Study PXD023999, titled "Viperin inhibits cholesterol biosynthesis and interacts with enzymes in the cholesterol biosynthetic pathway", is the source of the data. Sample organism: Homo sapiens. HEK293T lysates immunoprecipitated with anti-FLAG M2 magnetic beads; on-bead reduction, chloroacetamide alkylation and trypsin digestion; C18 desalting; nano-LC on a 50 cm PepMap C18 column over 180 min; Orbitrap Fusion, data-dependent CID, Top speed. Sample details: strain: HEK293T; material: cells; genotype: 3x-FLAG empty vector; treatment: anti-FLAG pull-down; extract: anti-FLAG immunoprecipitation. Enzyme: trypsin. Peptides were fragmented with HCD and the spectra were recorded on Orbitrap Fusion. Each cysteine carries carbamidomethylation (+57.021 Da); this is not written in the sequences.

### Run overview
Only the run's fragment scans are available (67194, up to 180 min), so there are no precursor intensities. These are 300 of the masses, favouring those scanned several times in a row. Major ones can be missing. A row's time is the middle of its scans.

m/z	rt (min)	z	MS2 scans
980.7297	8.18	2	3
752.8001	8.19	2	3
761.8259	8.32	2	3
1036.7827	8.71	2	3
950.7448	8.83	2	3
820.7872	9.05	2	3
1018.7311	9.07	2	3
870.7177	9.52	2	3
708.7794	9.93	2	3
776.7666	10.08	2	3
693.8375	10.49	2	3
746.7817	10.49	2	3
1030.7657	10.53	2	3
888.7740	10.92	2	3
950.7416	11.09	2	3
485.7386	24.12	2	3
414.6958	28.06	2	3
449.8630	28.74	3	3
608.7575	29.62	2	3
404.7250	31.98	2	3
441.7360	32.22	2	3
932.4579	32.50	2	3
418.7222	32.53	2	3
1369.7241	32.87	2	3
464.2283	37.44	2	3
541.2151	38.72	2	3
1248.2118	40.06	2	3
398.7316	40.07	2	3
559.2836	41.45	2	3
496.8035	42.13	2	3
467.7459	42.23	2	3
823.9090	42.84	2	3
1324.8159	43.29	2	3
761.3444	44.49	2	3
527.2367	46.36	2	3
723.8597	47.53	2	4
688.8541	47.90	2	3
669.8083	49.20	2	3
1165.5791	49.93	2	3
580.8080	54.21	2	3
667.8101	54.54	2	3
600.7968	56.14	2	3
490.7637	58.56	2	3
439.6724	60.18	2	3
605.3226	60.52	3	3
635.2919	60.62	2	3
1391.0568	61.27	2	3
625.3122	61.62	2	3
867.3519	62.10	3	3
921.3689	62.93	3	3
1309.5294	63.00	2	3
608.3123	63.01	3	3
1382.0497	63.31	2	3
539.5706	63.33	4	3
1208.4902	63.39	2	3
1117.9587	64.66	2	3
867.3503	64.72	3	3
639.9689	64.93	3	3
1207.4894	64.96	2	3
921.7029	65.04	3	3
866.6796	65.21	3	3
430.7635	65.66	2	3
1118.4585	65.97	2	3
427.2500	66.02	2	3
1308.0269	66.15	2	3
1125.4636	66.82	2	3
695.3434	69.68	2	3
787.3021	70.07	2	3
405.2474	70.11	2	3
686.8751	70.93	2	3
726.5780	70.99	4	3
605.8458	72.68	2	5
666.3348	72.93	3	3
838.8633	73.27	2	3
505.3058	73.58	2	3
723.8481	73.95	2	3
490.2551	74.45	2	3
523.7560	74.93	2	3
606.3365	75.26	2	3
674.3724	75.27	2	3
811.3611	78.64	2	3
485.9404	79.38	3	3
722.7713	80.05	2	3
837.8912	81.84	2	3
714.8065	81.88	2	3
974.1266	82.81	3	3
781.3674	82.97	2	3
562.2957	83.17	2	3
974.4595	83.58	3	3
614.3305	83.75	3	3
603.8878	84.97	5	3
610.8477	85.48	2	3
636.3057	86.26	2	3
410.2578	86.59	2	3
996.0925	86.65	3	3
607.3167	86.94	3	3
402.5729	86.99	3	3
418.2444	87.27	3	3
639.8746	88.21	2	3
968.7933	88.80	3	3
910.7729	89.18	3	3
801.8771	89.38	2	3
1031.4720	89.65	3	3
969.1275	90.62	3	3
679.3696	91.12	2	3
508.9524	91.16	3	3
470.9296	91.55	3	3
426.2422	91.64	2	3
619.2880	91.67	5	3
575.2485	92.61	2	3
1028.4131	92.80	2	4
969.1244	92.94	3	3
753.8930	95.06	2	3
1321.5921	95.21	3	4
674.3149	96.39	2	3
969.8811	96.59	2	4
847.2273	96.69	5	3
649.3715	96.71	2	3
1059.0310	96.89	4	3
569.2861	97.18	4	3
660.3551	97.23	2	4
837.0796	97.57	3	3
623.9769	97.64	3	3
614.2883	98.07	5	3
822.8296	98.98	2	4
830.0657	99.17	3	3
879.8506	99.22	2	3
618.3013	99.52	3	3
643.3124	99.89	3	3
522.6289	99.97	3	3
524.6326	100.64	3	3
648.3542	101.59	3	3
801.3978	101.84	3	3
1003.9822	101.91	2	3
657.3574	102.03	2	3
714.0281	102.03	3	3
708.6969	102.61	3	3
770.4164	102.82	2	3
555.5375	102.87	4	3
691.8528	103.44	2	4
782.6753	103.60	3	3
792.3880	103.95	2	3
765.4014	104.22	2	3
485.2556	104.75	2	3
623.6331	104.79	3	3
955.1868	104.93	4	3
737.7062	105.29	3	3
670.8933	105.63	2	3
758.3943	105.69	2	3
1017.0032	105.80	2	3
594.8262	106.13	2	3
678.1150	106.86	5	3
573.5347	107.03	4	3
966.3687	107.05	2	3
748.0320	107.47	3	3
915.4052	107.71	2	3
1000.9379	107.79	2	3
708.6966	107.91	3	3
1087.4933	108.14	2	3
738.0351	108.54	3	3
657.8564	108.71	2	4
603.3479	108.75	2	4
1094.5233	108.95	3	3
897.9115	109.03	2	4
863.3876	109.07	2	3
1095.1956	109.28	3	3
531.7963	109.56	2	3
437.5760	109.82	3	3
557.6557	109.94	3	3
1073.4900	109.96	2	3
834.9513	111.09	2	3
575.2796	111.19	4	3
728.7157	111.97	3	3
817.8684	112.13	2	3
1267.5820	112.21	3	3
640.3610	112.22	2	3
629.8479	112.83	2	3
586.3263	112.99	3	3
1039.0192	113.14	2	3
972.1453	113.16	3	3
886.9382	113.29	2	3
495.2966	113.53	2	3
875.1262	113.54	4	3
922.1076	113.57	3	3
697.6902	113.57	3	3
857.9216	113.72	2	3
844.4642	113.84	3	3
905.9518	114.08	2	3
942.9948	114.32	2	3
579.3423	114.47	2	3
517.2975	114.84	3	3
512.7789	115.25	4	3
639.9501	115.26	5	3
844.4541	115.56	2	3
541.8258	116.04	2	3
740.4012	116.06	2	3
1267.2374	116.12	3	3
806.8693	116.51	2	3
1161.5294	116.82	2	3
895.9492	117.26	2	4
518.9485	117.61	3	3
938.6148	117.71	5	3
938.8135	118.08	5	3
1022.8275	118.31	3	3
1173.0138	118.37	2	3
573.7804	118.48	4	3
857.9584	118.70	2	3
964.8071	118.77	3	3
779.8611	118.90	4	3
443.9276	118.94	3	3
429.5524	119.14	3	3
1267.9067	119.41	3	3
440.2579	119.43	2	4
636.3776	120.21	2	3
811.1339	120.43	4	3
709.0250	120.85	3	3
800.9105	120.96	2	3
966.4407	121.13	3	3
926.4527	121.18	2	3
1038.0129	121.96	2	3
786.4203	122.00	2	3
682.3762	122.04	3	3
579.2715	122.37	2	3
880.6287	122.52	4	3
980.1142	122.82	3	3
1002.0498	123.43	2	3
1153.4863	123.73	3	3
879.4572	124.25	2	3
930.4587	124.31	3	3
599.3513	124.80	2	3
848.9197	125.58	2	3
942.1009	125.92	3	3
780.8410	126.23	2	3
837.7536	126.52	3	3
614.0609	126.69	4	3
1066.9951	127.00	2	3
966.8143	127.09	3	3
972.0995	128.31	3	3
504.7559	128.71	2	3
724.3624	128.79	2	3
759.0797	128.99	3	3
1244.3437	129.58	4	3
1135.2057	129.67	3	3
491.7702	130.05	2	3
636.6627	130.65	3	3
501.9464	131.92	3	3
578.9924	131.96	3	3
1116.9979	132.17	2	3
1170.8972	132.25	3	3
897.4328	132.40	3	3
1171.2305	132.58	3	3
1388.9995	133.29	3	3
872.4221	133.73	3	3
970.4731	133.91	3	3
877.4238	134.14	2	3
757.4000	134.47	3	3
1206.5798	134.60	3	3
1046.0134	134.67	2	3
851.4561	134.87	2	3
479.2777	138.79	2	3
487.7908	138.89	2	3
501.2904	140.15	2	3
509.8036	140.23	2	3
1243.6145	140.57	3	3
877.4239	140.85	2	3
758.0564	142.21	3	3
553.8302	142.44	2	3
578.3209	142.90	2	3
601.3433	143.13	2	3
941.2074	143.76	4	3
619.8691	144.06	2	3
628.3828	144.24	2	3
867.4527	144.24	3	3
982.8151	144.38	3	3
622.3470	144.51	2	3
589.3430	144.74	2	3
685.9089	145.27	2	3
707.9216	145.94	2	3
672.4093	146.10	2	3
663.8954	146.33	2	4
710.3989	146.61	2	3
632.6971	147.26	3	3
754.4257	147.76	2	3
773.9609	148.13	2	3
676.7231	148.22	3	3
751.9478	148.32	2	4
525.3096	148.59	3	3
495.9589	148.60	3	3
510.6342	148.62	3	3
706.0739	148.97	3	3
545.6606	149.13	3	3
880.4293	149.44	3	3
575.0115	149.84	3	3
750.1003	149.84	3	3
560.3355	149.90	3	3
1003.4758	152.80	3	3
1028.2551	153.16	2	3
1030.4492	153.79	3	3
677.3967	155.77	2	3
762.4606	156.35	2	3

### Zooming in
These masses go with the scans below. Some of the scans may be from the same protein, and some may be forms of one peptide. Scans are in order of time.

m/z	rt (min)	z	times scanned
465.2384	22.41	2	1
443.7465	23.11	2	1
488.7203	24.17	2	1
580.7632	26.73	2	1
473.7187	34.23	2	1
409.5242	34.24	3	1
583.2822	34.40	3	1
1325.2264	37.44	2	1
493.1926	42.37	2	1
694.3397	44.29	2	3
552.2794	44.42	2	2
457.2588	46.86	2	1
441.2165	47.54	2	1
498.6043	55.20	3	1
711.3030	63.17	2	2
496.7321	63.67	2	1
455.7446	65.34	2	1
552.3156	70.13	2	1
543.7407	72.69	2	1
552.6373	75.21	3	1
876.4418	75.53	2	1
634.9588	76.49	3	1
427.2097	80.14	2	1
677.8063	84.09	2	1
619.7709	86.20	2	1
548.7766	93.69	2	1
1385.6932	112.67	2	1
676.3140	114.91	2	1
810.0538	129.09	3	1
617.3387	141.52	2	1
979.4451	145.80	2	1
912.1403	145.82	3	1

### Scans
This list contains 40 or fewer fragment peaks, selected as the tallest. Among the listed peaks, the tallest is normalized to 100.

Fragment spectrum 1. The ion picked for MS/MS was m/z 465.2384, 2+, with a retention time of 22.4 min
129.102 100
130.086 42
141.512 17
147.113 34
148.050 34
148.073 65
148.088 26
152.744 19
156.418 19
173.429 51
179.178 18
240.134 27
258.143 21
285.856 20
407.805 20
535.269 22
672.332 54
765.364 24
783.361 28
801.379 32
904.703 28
Likeliest peptide: KEHSTAEK, confident, 99%
From: Serine/threonine-protein kinase RIO3 (RIOK3, O14730)
Explained peaks: 129.102 is y1-18, 130.086 is y1-17, 147.113 is y1, 240.134 is b2-18, 258.143 is b2, 535.269 is y5, 672.332 is y6, 765.364 is b7-18, 783.361 is b7, 801.379 is y7

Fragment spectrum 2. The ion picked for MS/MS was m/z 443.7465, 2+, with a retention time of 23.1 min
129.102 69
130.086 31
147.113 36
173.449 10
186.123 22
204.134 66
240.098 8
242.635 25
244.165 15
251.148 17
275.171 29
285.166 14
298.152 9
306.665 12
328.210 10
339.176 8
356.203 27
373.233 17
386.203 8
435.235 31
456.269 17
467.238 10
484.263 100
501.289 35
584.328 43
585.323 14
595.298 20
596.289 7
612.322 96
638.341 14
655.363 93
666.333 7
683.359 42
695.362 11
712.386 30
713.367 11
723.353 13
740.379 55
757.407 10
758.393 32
Likeliest peptide: RQAQQAGK, confident, 99%
From: Enhancer of rudimentary homolog (ERH, P84090)
Explained peaks: 129.102 is y1-18, 130.086 is y1-17, 147.113 is y1, 186.123 is y2-18, 204.134 is y2, 242.635 is b4^2+, 275.171 is y3, 285.166 is b2, 298.152 is b5-17^2+, 306.665 is b5^2+, 328.210 is a3, 339.176 is b3-17, 356.203 is b3, 386.203 is y4-17, 435.235 is p-17^2+, 456.269 is a4, 467.238 is b4-17, 484.263 is b4, 584.328 is a5, 595.298 is b5-17, 612.322 is b5, 655.363 is a6, 666.333 is b6-17, 683.359 is b6, 712.386 is a7, 723.353 is b7-17, 740.379 is b7

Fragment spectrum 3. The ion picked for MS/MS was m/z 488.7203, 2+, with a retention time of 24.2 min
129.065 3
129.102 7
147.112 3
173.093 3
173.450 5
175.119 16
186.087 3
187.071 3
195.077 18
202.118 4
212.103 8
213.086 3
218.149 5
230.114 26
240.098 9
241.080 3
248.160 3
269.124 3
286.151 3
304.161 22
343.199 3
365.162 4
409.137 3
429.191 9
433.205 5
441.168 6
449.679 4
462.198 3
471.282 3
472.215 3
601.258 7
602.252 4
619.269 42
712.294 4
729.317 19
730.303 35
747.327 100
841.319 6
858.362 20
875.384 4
Likeliest peptide: TQQEGEER, confident, 99%
From: Nucleolar protein 14 (NOP14, P78316)
Explained peaks: 175.119 is y1, 187.071 is internal EG, 202.118 is a2, 212.103 is b2-18, 213.086 is b2-17, 230.114 is b2, 286.151 is y2-18, 304.161 is y2, 365.162 is y6-18^2+, 429.191 is y7-18^2+, 433.205 is y3, 472.215 is y4-18, 601.258 is y5-18, 619.269 is y5, 729.317 is y6-18, 730.303 is y6-17, 747.327 is y6, 858.362 is y7-17, 875.384 is y7

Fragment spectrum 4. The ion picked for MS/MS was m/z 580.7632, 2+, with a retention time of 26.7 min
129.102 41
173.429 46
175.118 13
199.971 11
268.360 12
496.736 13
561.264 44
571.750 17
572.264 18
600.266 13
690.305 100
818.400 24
Likeliest peptide: [Gln->pyro-Glu]-QGSSKEEQER, confident, 99%
From: Nucleolar protein 14 (NOP14, P78316)
Explained peaks: 175.118 is y1, 496.736 is y8^2+, 561.264 is y4, 572.264 is a6, 600.266 is b6, 690.305 is y5, 818.400 is y6

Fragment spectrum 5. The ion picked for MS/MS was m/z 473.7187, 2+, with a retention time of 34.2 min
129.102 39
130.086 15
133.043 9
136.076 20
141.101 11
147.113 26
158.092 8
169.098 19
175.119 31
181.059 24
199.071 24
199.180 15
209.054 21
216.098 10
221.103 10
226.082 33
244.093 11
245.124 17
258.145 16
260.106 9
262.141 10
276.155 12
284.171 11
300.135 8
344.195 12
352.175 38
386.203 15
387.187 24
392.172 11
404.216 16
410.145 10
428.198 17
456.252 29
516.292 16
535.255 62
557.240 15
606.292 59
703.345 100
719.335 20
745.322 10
Likeliest peptide: ENPAMQEK, confident, 99%
From: C-Jun-amino-terminal kinase-interacting protein 4 (SPAG9, O60271)
Explained peaks: 129.102 is y1-18, 130.086 is y1-17, 141.101 is internal PA-28, 147.113 is y1, 169.098 is internal PA, 216.098 is a2, 226.082 is b2-18, 244.093 is b2, 258.145 is y2-18, 260.106 is internal MQ, 276.155 is y2, 300.135 is internal PAM, 352.175 is y6^2+, 386.203 is y3-18, 387.187 is y3-17, 404.216 is y3, 428.198 is internal PAMQ, 535.255 is y4, 557.240 is internal PAMQE, 606.292 is y5, 703.345 is y6

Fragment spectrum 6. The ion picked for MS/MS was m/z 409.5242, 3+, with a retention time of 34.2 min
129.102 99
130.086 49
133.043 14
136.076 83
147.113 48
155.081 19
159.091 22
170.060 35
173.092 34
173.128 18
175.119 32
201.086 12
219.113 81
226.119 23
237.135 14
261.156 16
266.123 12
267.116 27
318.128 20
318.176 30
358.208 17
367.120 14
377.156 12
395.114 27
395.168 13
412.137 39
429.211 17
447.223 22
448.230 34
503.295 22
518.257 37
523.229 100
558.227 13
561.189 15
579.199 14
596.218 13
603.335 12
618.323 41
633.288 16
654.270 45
Likeliest peptide: CNHPSLAEGNK, confident, 99%
From: Nucleolar protein 14 (NOP14, P78316)
Explained peaks: 129.102 is y1-18, 130.086 is y1-17, 133.043 is a1, 147.113 is y1, 261.156 is y2, 318.176 is y3, 395.114 is b3-17, 412.137 is b3, 429.211 is y4-18, 447.223 is y4, 518.257 is y5, 579.199 is b5-17, 596.218 is b5

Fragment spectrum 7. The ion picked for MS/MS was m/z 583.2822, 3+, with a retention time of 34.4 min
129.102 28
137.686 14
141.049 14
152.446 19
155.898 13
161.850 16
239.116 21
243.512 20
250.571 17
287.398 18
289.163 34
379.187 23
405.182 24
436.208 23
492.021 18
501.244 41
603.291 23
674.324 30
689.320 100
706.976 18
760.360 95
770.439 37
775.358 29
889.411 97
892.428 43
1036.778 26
Likeliest peptide: RQSSGSATNVASTPDNR, confident, 99%
From: CLIP-associating protein 1 (CLASP1, Q7Z460)
Explained peaks: 289.163 is y2, 379.187 is b8-18^2+, 436.208 is b9-18^2+, 501.244 is y4, 603.291 is b6, 674.324 is b7, 689.320 is y6, 760.360 is y7, 775.358 is b8, 889.411 is b9

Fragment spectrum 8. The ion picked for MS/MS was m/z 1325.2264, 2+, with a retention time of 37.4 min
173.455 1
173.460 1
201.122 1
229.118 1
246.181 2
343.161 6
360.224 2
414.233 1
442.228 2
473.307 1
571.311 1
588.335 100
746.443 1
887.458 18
Likeliest peptide: no reliable match

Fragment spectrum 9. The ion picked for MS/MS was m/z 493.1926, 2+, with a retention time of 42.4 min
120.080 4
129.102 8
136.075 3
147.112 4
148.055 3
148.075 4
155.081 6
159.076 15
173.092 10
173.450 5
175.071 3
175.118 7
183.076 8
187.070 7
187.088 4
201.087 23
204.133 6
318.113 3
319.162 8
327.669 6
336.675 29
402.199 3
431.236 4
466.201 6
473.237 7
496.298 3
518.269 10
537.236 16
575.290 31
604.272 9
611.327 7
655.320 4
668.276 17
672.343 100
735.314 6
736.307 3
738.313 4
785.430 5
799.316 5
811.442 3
Likeliest peptide: DAMMAM[Oxidation]N[Deamidated]GK, confident, 99%
From: Cold-inducible RNA-binding protein (CIRBP, Q14011)
Explained peaks: 129.102 is y1-18, 147.112 is y1, 159.076 is a2, 187.070 is b2, 204.133 is y2, 318.113 is b3, 319.162 is y3, 402.199 is y4-64, 466.201 is y4, 473.237 is y5-64, 537.236 is y5, 668.276 is y6, 735.314 is y7-64, 799.316 is y7

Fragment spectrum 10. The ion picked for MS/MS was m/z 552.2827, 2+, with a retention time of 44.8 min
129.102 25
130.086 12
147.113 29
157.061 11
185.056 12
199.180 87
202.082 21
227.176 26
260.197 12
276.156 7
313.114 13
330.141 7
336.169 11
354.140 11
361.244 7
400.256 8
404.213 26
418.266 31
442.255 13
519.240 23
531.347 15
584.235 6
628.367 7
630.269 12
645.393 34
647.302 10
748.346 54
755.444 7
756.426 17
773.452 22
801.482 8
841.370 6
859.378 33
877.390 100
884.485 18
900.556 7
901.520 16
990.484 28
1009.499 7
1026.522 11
Likeliest peptide: LLETQDGAEK, confident, 99%
From: Kinetochore protein Spc24 (SPC24, Q8NBT2)
Explained peaks: 129.102 is y1-18, 130.086 is y1-17, 147.113 is y1, 199.180 is a2, 227.176 is b2, 276.156 is y2, 404.213 is y4, 519.240 is y5, 630.269 is y6-17, 647.302 is y6, 748.346 is y7, 859.378 is y8-18, 877.390 is y8, 990.484 is y9
Probably mixed in: SNQQNLGTIK [z=2] - 202.082 is b2, 260.197 is y2, 330.141 is b3, 361.244 is y3, 418.266 is y4, 531.347 is y5, 645.393 is y6, 773.452 is y7

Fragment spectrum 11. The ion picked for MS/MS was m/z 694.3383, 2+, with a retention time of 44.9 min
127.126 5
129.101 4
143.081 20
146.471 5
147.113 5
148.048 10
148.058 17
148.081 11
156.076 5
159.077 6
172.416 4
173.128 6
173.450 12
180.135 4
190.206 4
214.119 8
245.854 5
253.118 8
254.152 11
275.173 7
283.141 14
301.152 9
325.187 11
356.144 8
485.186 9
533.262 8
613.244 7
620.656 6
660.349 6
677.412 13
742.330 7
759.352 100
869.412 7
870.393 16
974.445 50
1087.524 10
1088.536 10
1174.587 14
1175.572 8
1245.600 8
Likeliest peptide: AAASLSQPEEEQK, confident, 99%
From: Protein timeless homolog (TIMELESS, Q9UNS1)
Explained peaks: 129.101 is y1-18, 143.081 is b2, 147.113 is y1, 159.077 is internal AS, 214.119 is b3, 275.173 is y2, 283.141 is b4-18, 301.152 is b4, 356.144 is internal PEE, 485.186 is internal PEEE, 533.262 is y4, 613.244 is internal PEEEQ, 742.330 is y6-17, 759.352 is y6, 869.412 is y7-18, 870.393 is y7-17, 974.445 is y8, 1087.524 is y9, 1088.536 is y9 isotope, 1245.600 is y11

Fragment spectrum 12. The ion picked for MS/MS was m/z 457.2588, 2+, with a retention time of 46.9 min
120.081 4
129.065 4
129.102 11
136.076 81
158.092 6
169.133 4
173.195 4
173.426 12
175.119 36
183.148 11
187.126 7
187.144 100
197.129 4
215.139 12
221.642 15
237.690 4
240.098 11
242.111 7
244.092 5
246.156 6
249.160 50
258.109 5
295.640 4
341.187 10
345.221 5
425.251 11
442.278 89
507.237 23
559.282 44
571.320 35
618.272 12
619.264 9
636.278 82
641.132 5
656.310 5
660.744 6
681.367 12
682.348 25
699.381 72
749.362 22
Likeliest peptide: TLQEPVAR, confident, 99%
From: tRNA-uridine aminocarboxypropyltransferase 2 (DTWD2, Q8NBA8)
Explained peaks: 158.092 is y1-17, 175.119 is y1, 187.144 is a2, 197.129 is b2-18, 215.139 is b2, 221.642 is y4^2+, 240.098 is internal QE-18, 246.156 is y2, 258.109 is internal QE, 341.187 is y6-18^2+, 345.221 is y3, 425.251 is y4-17, 442.278 is y4, 571.320 is y5, 681.367 is y6-18, 682.348 is y6-17, 699.381 is y6

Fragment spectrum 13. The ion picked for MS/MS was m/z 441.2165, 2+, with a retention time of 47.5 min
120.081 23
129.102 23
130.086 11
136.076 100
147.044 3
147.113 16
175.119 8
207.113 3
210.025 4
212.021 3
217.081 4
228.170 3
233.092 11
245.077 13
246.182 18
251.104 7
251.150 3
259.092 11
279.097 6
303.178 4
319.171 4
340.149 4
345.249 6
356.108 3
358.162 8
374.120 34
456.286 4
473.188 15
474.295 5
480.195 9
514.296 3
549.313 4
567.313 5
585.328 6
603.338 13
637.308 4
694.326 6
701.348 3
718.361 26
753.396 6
Likeliest peptide: YDEEVVK, confident, 99%
From: C-Jun-amino-terminal kinase-interacting protein 4 (SPAG9, O60271) (or a close relative)
Explained peaks: 129.102 is y1-18, 130.086 is y1-17, 136.076 is Imm-Y, 147.113 is y1, 217.081 is internal DE-28, 228.170 is y2-18, 245.077 is internal DE, 246.182 is y2, 251.104 is a2, 259.092 is internal EE, 279.097 is b2, 340.149 is internal EEV-18, 345.249 is y3, 356.108 is internal DEE-18, 358.162 is internal EEV, 374.120 is internal DEE, 456.286 is y4-18, 473.188 is internal DEEV, 474.295 is y4, 585.328 is y5-18, 603.338 is y5, 718.361 is y6
Probably mixed in: HGGGGGGFGGGGFGSR [z=3] - 175.119 is y1, 319.171 is y3, 480.195 is b7, 637.308 is y7, 694.326 is y8

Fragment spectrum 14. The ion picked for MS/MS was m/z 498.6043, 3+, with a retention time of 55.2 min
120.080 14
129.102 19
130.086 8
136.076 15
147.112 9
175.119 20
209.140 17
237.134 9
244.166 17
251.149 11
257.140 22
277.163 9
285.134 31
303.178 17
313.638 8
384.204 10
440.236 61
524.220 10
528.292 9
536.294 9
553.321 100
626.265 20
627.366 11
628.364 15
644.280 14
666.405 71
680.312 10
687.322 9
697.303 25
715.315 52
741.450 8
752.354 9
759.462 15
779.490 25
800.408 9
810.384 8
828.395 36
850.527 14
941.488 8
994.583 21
Likeliest peptide: HFSQGSALILHQR, confident, 99%
From: Zinc finger protein 24 (ZNF24, P17028)
Explained peaks: 120.080 is Imm-F, 175.119 is y1, 251.149 is internal LH, 257.140 is a2, 277.163 is y4^2+, 285.134 is b2, 303.178 is y2, 313.638 is b6-18^2+, 440.236 is y3, 536.294 is y4-17, 553.321 is y4, 626.265 is b6-18, 644.280 is b6, 666.405 is y5, 687.322 is a7, 697.303 is b7-18, 715.315 is b7, 779.490 is y6, 800.408 is a8, 810.384 is b8-18, 828.395 is b8, 850.527 is y7, 941.488 is b9, 994.583 is y9

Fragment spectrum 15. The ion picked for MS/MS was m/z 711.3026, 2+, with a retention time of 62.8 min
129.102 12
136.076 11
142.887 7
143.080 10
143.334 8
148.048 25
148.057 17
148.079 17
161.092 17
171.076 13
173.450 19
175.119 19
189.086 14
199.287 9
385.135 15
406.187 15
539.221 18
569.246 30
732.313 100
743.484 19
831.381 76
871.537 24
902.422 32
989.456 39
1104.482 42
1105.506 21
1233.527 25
Likeliest peptide: TSEDSAVYYCAR, confident, 99%
Explained peaks: 136.076 is Imm-Y, 161.092 is a2, 171.076 is b2-18, 175.119 is y1, 189.086 is b2, 406.187 is y3, 569.246 is y4, 732.313 is y5, 831.381 is y6, 902.422 is y7, 989.456 is y8, 1104.482 is y9, 1233.527 is y10

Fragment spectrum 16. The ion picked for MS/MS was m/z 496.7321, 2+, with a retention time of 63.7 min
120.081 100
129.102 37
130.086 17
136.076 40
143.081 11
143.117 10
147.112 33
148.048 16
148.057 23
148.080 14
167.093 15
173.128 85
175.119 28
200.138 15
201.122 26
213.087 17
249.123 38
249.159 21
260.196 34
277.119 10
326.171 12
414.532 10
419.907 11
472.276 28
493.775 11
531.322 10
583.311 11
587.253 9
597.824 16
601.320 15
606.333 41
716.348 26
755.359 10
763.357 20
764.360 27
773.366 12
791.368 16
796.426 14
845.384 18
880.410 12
Likeliest peptide: FEDEPDLK, confident, 99%
From: Sorting nexin-7 (SNX7, Q9UNH6)
Explained peaks: 120.081 is Imm-F, 129.102 is y1-18, 130.086 is y1-17, 147.112 is y1, 249.123 is a2, 260.196 is y2, 277.119 is b2, 326.171 is internal PDL, 472.276 is y4, 583.311 is y5-18, 601.320 is y5, 716.348 is y6, 845.384 is y7

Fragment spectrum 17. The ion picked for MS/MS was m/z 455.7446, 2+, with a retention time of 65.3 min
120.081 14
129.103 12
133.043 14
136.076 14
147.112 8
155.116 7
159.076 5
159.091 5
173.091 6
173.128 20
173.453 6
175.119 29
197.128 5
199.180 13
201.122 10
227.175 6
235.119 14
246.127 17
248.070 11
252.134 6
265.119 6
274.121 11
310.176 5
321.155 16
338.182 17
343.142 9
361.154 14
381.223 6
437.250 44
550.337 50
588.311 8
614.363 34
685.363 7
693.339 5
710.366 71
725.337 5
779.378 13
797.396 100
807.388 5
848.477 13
Likeliest peptide: LSCLVYR, confident, 99%
From: Enhancer of rudimentary homolog (ERH, P84090)
Explained peaks: 133.043 is Imm-C(cam), 136.076 is Imm-Y, 173.128 is a2, 175.119 is y1, 201.122 is b2, 246.127 is internal CL-28, 248.070 is internal SC, 274.121 is internal CL, 321.155 is y2-17, 338.182 is y2, 343.142 is b3-18, 361.154 is b3, 437.250 is y3, 550.337 is y4, 693.339 is y5-17, 710.366 is y5, 797.396 is y6

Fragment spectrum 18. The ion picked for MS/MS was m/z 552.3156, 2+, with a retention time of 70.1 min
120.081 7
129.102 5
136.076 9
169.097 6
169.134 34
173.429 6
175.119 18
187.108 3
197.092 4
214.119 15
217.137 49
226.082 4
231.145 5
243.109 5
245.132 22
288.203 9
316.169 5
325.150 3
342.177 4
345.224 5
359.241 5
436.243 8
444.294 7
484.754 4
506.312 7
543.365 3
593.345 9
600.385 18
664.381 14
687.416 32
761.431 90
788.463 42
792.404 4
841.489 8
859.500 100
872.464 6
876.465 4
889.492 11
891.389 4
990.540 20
Likeliest peptide: IMATSGVVAVR, confident, 99%
From: CLIP-associating protein 1 (CLASP1, Q7Z460)
Explained peaks: 175.119 is y1, 217.137 is a2, 245.132 is b2, 316.169 is b3, 345.224 is y3, 444.294 is y4, 543.365 is y5, 600.385 is y6, 687.416 is y7, 788.463 is y8, 841.489 is y9-18, 859.500 is y9, 990.540 is y10
Probably mixed in: VNQPASFAIR [z=2] - 214.119 is b2, 288.203 is y2, 342.177 is b3, 359.241 is y3, 506.312 is y4, 593.345 is y5, 664.381 is y6, 761.431 is y7, 889.492 is y8

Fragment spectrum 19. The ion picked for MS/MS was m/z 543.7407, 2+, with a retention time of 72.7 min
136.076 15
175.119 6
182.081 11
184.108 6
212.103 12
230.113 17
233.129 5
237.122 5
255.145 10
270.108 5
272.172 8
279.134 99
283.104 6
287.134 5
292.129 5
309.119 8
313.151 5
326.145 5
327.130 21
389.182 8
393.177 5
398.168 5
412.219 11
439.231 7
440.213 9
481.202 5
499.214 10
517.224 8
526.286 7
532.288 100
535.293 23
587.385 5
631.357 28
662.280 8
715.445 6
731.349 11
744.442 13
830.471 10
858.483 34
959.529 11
Likeliest peptide: ADTQTYQPY, probable, 85%
From: Enhancer of rudimentary homolog (ERH, P84090)
Explained peaks: 136.076 is Imm-Y, 182.081 is y1, 270.108 is b3-18, 279.134 is y2, 389.182 is y3-18, 393.177 is internal QTY, 398.168 is b4-18, 499.214 is b5-18, 517.224 is b5, 662.280 is b6-18

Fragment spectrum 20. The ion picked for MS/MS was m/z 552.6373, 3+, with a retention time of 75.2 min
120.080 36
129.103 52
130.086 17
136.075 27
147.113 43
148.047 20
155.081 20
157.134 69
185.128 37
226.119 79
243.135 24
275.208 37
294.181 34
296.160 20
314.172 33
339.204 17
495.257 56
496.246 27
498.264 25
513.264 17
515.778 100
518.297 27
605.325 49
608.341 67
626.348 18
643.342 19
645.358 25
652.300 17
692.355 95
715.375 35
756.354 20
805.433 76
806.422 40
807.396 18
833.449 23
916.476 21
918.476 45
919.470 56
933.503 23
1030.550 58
Likeliest peptide: QALEALPQLSSGADKK, confident, 99%
From: Exocyst complex component 2 (EXOC2, Q96KP1)
Explained peaks: 129.103 is y1-18, 130.086 is y1-17, 147.113 is y1, 157.134 is internal AL-28, 185.128 is internal AL, 226.119 is internal PQ, 243.135 is internal LE, 275.208 is y2, 296.160 is b3-17, 314.172 is internal ALE, 339.204 is internal LPQ, 495.257 is b5-18, 496.246 is b5-17, 513.264 is b5, 515.778 is y10^2+, 518.297 is y5, 605.325 is y6, 608.341 is b6-18, 626.348 is b6, 692.355 is y7, 805.433 is y8, 833.449 is b8-18, 916.476 is y9-17, 933.503 is y9, 1030.550 is y10

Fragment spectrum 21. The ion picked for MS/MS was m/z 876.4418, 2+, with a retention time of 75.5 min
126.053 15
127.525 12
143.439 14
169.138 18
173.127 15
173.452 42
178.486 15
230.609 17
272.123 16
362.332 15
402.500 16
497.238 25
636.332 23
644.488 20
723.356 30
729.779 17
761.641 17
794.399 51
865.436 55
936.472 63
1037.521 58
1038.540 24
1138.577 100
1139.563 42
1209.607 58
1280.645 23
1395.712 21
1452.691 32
Likeliest peptide: VTVGDAATTAAASSSSVTR, confident, 99%
From: Zinc finger and BTB domain-containing protein 21 (ZBTB21, Q9ULJ3)
Explained peaks: 173.127 is a2, 272.123 is internal VGD, 636.332 is y6, 723.356 is y7, 794.399 is y8, 865.436 is y9, 936.472 is y10, 1037.521 is y11, 1138.577 is y12, 1209.607 is y13, 1280.645 is y14, 1452.691 is y16

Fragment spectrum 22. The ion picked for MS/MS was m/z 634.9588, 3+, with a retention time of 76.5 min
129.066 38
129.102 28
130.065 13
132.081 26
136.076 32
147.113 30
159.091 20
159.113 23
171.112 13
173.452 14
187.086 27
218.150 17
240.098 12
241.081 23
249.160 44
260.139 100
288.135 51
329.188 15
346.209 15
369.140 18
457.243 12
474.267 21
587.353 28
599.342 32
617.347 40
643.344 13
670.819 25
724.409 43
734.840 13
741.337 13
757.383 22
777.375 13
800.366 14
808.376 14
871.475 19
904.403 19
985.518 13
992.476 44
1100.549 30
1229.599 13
Likeliest peptide: TWEEQEDNFHLQQAK, confident, 99%
From: Splicing factor Cactin (CACTIN, Q8WUQ7)
Explained peaks: 129.102 is y1-18, 147.113 is y1, 159.091 is Imm-W, 218.150 is y2, 260.139 is a2, 288.135 is b2, 329.188 is y3-17, 346.209 is y3, 457.243 is y4-17, 474.267 is y4, 587.353 is y5, 670.819 is y11-17^2+, 724.409 is y6, 734.840 is y12-18^2+, 808.376 is y13^2+, 871.475 is y7, 985.518 is y8, 1100.549 is y9, 1229.599 is y10

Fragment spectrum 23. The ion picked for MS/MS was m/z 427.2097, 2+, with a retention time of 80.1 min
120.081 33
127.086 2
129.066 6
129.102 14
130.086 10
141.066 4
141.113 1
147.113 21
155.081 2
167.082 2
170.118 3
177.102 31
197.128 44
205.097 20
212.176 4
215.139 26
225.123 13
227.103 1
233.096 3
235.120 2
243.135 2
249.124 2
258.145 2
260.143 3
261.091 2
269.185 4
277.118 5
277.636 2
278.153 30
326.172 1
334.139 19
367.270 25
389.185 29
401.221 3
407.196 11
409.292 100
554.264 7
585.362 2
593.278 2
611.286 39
Likeliest peptide: ELGFEMK, confident, 99%
From: Nucleolar protein 14 (NOP14, P78316)
Explained peaks: 120.081 is Imm-F, 129.102 is y1-18, 130.086 is y1-17, 147.113 is y1, 177.102 is internal GF-28, 205.097 is internal GF, 215.139 is a2, 225.123 is b2-18, 233.096 is internal EM-28, 243.135 is b2, 249.124 is internal FE-28, 260.143 is y2-18, 261.091 is internal EM, 277.118 is internal FE, 277.636 is y4^2+, 278.153 is y2, 334.139 is internal GFE, 389.185 is y3-18, 407.196 is y3, 554.264 is y4, 593.278 is y5-18, 611.286 is y5

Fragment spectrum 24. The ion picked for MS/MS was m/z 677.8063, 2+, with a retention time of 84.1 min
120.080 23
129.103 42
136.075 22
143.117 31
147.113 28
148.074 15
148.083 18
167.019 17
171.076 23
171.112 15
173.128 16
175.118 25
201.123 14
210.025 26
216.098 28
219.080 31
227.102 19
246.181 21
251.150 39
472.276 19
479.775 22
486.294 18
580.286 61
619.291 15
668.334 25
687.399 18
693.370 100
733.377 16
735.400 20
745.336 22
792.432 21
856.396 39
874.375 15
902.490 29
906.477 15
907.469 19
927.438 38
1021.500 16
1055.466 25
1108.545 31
Likeliest peptide: DMSDNVLYQNR, confident, 99%
From: Highly divergent homeobox (HDX, Q7Z353)
Explained peaks: 136.075 is Imm-Y, 175.118 is y1, 219.080 is a2, 580.286 is y4, 693.370 is y5, 792.432 is y6, 906.477 is y7, 1021.500 is y8, 1108.545 is y9

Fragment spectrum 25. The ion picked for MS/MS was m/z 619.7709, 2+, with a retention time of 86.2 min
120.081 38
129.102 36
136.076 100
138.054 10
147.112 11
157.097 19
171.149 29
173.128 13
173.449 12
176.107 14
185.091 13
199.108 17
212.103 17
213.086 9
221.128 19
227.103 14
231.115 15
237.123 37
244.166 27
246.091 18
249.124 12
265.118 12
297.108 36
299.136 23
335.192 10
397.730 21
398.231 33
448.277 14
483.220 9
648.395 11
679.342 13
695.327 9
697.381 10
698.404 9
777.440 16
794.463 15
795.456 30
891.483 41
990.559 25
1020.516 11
Likeliest peptide: MNPNSPSITYD, likely, 65%
From: Enhancer of rudimentary homolog (ERH, P84090), if the peptide is right
Explained peaks: 136.076 is Imm-Y, 246.091 is b2, 297.108 is y2, 695.327 is y6

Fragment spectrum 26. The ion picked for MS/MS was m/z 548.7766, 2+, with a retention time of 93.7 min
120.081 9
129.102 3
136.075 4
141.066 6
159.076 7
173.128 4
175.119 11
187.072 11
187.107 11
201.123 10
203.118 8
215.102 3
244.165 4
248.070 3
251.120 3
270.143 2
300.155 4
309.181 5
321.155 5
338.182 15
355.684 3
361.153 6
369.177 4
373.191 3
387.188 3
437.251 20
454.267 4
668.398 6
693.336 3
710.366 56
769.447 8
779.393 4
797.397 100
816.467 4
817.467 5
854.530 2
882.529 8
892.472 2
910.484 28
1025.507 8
Relative to scan 17, the neutral mass is about 186.06 Da heavier. Recurring here: scan 17's y1, y2, y3, y5 and y6. Shifted by that mass: that scan's b2 to 387.188 (b4 here).
Likeliest peptide: ADLSCLVYR, confident, 99%
From: Enhancer of rudimentary homolog (ERH, P84090)
Explained peaks: 136.075 is Imm-Y, 159.076 is a2, 173.128 is internal LS-28, 175.119 is y1, 187.072 is b2, 201.123 is internal LS, 248.070 is internal SC, 300.155 is b3, 321.155 is y2-17, 338.182 is y2, 355.684 is y5^2+, 361.153 is internal LSC, 369.177 is b4-18, 373.191 is internal CLV, 387.188 is b4, 437.251 is y3, 693.336 is y5-17, 710.366 is y5, 779.393 is y6-18, 797.397 is y6, 892.472 is y7-18, 910.484 is y7, 1025.507 is y8

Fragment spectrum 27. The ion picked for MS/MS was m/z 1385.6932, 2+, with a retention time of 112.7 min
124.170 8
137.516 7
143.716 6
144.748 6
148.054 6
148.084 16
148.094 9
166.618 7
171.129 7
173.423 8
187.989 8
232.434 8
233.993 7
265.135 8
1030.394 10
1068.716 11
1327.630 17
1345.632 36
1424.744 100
Likeliest peptide: not identified

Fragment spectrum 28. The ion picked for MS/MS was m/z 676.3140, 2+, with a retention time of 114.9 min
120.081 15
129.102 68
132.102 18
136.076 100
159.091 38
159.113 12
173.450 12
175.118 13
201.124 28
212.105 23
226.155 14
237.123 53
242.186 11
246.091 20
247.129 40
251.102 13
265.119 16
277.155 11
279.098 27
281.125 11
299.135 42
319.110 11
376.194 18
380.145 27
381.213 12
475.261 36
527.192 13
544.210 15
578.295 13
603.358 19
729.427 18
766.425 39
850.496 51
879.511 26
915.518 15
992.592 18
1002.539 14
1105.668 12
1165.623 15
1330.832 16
Likeliest peptide: MNPNSPSITYDI, likely, 80%
From: Enhancer of rudimentary homolog (ERH, P84090), if the peptide is right
Explained peaks: 132.102 is y1, 136.076 is Imm-Y, 246.091 is b2, 247.129 is y2, 281.125 is internal PNS-18, 299.135 is internal PNS, 380.145 is internal TYD, 527.192 is b5-17, 544.210 is b5

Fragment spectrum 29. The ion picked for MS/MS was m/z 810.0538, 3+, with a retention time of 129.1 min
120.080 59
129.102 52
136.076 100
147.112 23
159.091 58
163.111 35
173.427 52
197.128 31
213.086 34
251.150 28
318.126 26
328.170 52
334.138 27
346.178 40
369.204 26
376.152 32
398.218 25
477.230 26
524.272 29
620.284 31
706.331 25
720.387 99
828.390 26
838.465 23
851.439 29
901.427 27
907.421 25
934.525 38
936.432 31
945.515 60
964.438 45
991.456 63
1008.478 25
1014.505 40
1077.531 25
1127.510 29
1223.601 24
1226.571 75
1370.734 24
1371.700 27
Likeliest peptide: no confident match
Several fragments fit a peptide of similar m/z: MDLEKPNYIVPDYMPVVYDK [z=3] - 147.112 is y1, 524.272 is y4, 828.390 is b7, 851.439 is y7, 991.456 is b8, 1226.571 is y10

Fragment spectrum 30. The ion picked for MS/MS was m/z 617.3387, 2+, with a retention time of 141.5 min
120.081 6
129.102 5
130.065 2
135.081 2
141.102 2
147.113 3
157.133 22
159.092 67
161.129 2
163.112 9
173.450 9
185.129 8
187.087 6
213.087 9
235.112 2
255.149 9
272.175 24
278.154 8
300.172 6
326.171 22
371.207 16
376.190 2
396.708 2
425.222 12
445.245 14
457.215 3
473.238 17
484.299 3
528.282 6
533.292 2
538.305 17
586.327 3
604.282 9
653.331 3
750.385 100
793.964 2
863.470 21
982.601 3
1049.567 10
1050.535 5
Likeliest peptide: ALWIPDLFMK, confident, 99%
From: Ribonucleoside-diphosphate reductase large subunit (RRM1, P23921)
Explained peaks: 120.081 is Imm-F, 129.102 is y1-18, 147.113 is y1, 157.133 is a2, 159.092 is Imm-W, 185.129 is b2, 213.087 is internal PD, 272.175 is internal LW-28, 278.154 is y2, 300.172 is internal LW, 326.171 is internal IPD, 371.207 is b3, 425.222 is y3, 473.238 is internal PDLF, 538.305 is y4, 604.282 is internal PDLFM, 653.331 is y5, 750.385 is y6, 863.470 is y7

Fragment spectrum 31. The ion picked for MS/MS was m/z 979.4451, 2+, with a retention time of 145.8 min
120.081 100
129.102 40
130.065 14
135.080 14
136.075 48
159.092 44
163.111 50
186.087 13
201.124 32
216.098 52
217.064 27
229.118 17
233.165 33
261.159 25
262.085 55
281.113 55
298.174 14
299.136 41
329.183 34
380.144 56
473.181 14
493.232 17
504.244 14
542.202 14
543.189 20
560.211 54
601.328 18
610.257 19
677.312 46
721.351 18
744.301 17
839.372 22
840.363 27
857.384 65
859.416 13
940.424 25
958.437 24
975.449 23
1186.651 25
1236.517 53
Likeliest peptide: M[Oxidation]NPNSPSITYDISQLFD, confident, 99%
From: Enhancer of rudimentary homolog (ERH, P84090)
Explained peaks: 120.081 is Imm-F, 136.075 is Imm-Y, 201.124 is internal SI, 216.098 is internal SQ, 229.118 is internal DI, 233.165 is internal LF-28, 261.159 is internal LF, 262.085 is b2, 281.113 is y2, 298.174 is internal PSI, 299.136 is internal PNS, 329.183 is internal ISQ, 380.144 is internal TYD, 473.181 is b4, 493.232 is internal ITYD, 504.244 is y4-18, 542.202 is b5-18, 543.189 is b5-17, 560.211 is b5, 677.312 is internal PSITYD, 744.301 is b7, 839.372 is b8-18, 840.363 is b8-17, 857.384 is b8, 940.424 is b9-18, 958.437 is b9, 1236.517 is b11

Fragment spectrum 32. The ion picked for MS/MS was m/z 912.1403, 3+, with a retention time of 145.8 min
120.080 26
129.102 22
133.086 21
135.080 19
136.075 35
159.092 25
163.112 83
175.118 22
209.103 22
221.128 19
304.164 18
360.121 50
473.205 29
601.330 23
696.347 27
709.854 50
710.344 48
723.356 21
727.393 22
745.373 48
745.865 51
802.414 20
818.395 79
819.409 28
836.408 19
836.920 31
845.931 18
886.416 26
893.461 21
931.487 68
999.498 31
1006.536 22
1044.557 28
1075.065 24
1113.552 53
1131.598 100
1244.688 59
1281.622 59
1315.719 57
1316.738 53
Likeliest peptide: unidentified

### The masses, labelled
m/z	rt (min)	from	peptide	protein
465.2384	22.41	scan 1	KEHSTAEK	RIOK3
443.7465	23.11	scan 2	RQAQQAGK	ERH
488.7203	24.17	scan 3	TQQEGEER	NOP14
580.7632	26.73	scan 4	[Gln->pyro-Glu]-QGSSKEEQER	NOP14
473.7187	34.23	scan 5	ENPAMQEK	SPAG9
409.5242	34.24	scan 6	CNHPSLAEGNK	NOP14
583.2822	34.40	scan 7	RQSSGSATNVASTPDNR	CLASP1
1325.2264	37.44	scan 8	no label	-
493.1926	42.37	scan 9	DAMMAM[Oxidation]N[Deamidated]GK	CIRBP
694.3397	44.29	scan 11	AAASLSQPEEEQK	TIMELESS
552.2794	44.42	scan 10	LLETQDGAEK	SPC24
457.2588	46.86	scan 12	TLQEPVAR	DTWD2
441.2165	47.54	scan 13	YDEEVVK	SPAG9 (or a close relative)
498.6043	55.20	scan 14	HFSQGSALILHQR	ZNF24
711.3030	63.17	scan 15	TSEDSAVYYCAR	-
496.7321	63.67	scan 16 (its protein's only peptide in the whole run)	FEDEPDLK	SNX7 (rests on one peptide)
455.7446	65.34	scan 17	LSCLVYR	ERH
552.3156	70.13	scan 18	IMATSGVVAVR	CLASP1
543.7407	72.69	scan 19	ADTQTYQPY	ERH
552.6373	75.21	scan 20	QALEALPQLSSGADKK	EXOC2
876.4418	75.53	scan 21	VTVGDAATTAAASSSSVTR	ZBTB21
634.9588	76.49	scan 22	TWEEQEDNFHLQQAK	CACTIN
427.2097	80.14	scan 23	ELGFEMK	NOP14
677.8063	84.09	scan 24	DMSDNVLYQNR	HDX
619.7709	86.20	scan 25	MNPNSPSITYD (uncertain)	ERH, if the peptide is right
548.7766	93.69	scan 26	ADLSCLVYR	ERH
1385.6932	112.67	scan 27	no label	-
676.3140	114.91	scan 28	MNPNSPSITYDI (uncertain)	ERH, if the peptide is right
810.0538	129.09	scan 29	no label	-
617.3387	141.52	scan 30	ALWIPDLFMK	RRM1
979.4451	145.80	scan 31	M[Oxidation]NPNSPSITYDISQLFD	ERH
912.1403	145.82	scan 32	no label	-

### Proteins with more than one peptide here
- Scans 2, 17, 19, 26 and 31: 5 peptides of Enhancer of rudimentary homolog (ERH, P84090). These scans cover residues 43-59, 65-82 and 97-104 of its 104 residues. Scans 25 and 28 may belong here too.
- Scans 3, 4, 6 and 23: 4 peptides of Nucleolar protein 14 (NOP14, P78316). These scans cover residues 176-183, 259-265, 457-467 and 780-789 of its 857 residues.
- Scans 5 and 13: 2 peptides of C-Jun-amino-terminal kinase-interacting protein 4 (SPAG9, O60271). These scans cover residues 42-48 and 540-547 of its 1321 residues. 1 of the peptides could also come from a close relative.
- Scans 7 and 18: 2 peptides of CLIP-associating protein 1 (CLASP1, Q7Z460). These scans cover residues 424-434 and 644-660 of its 1538 residues.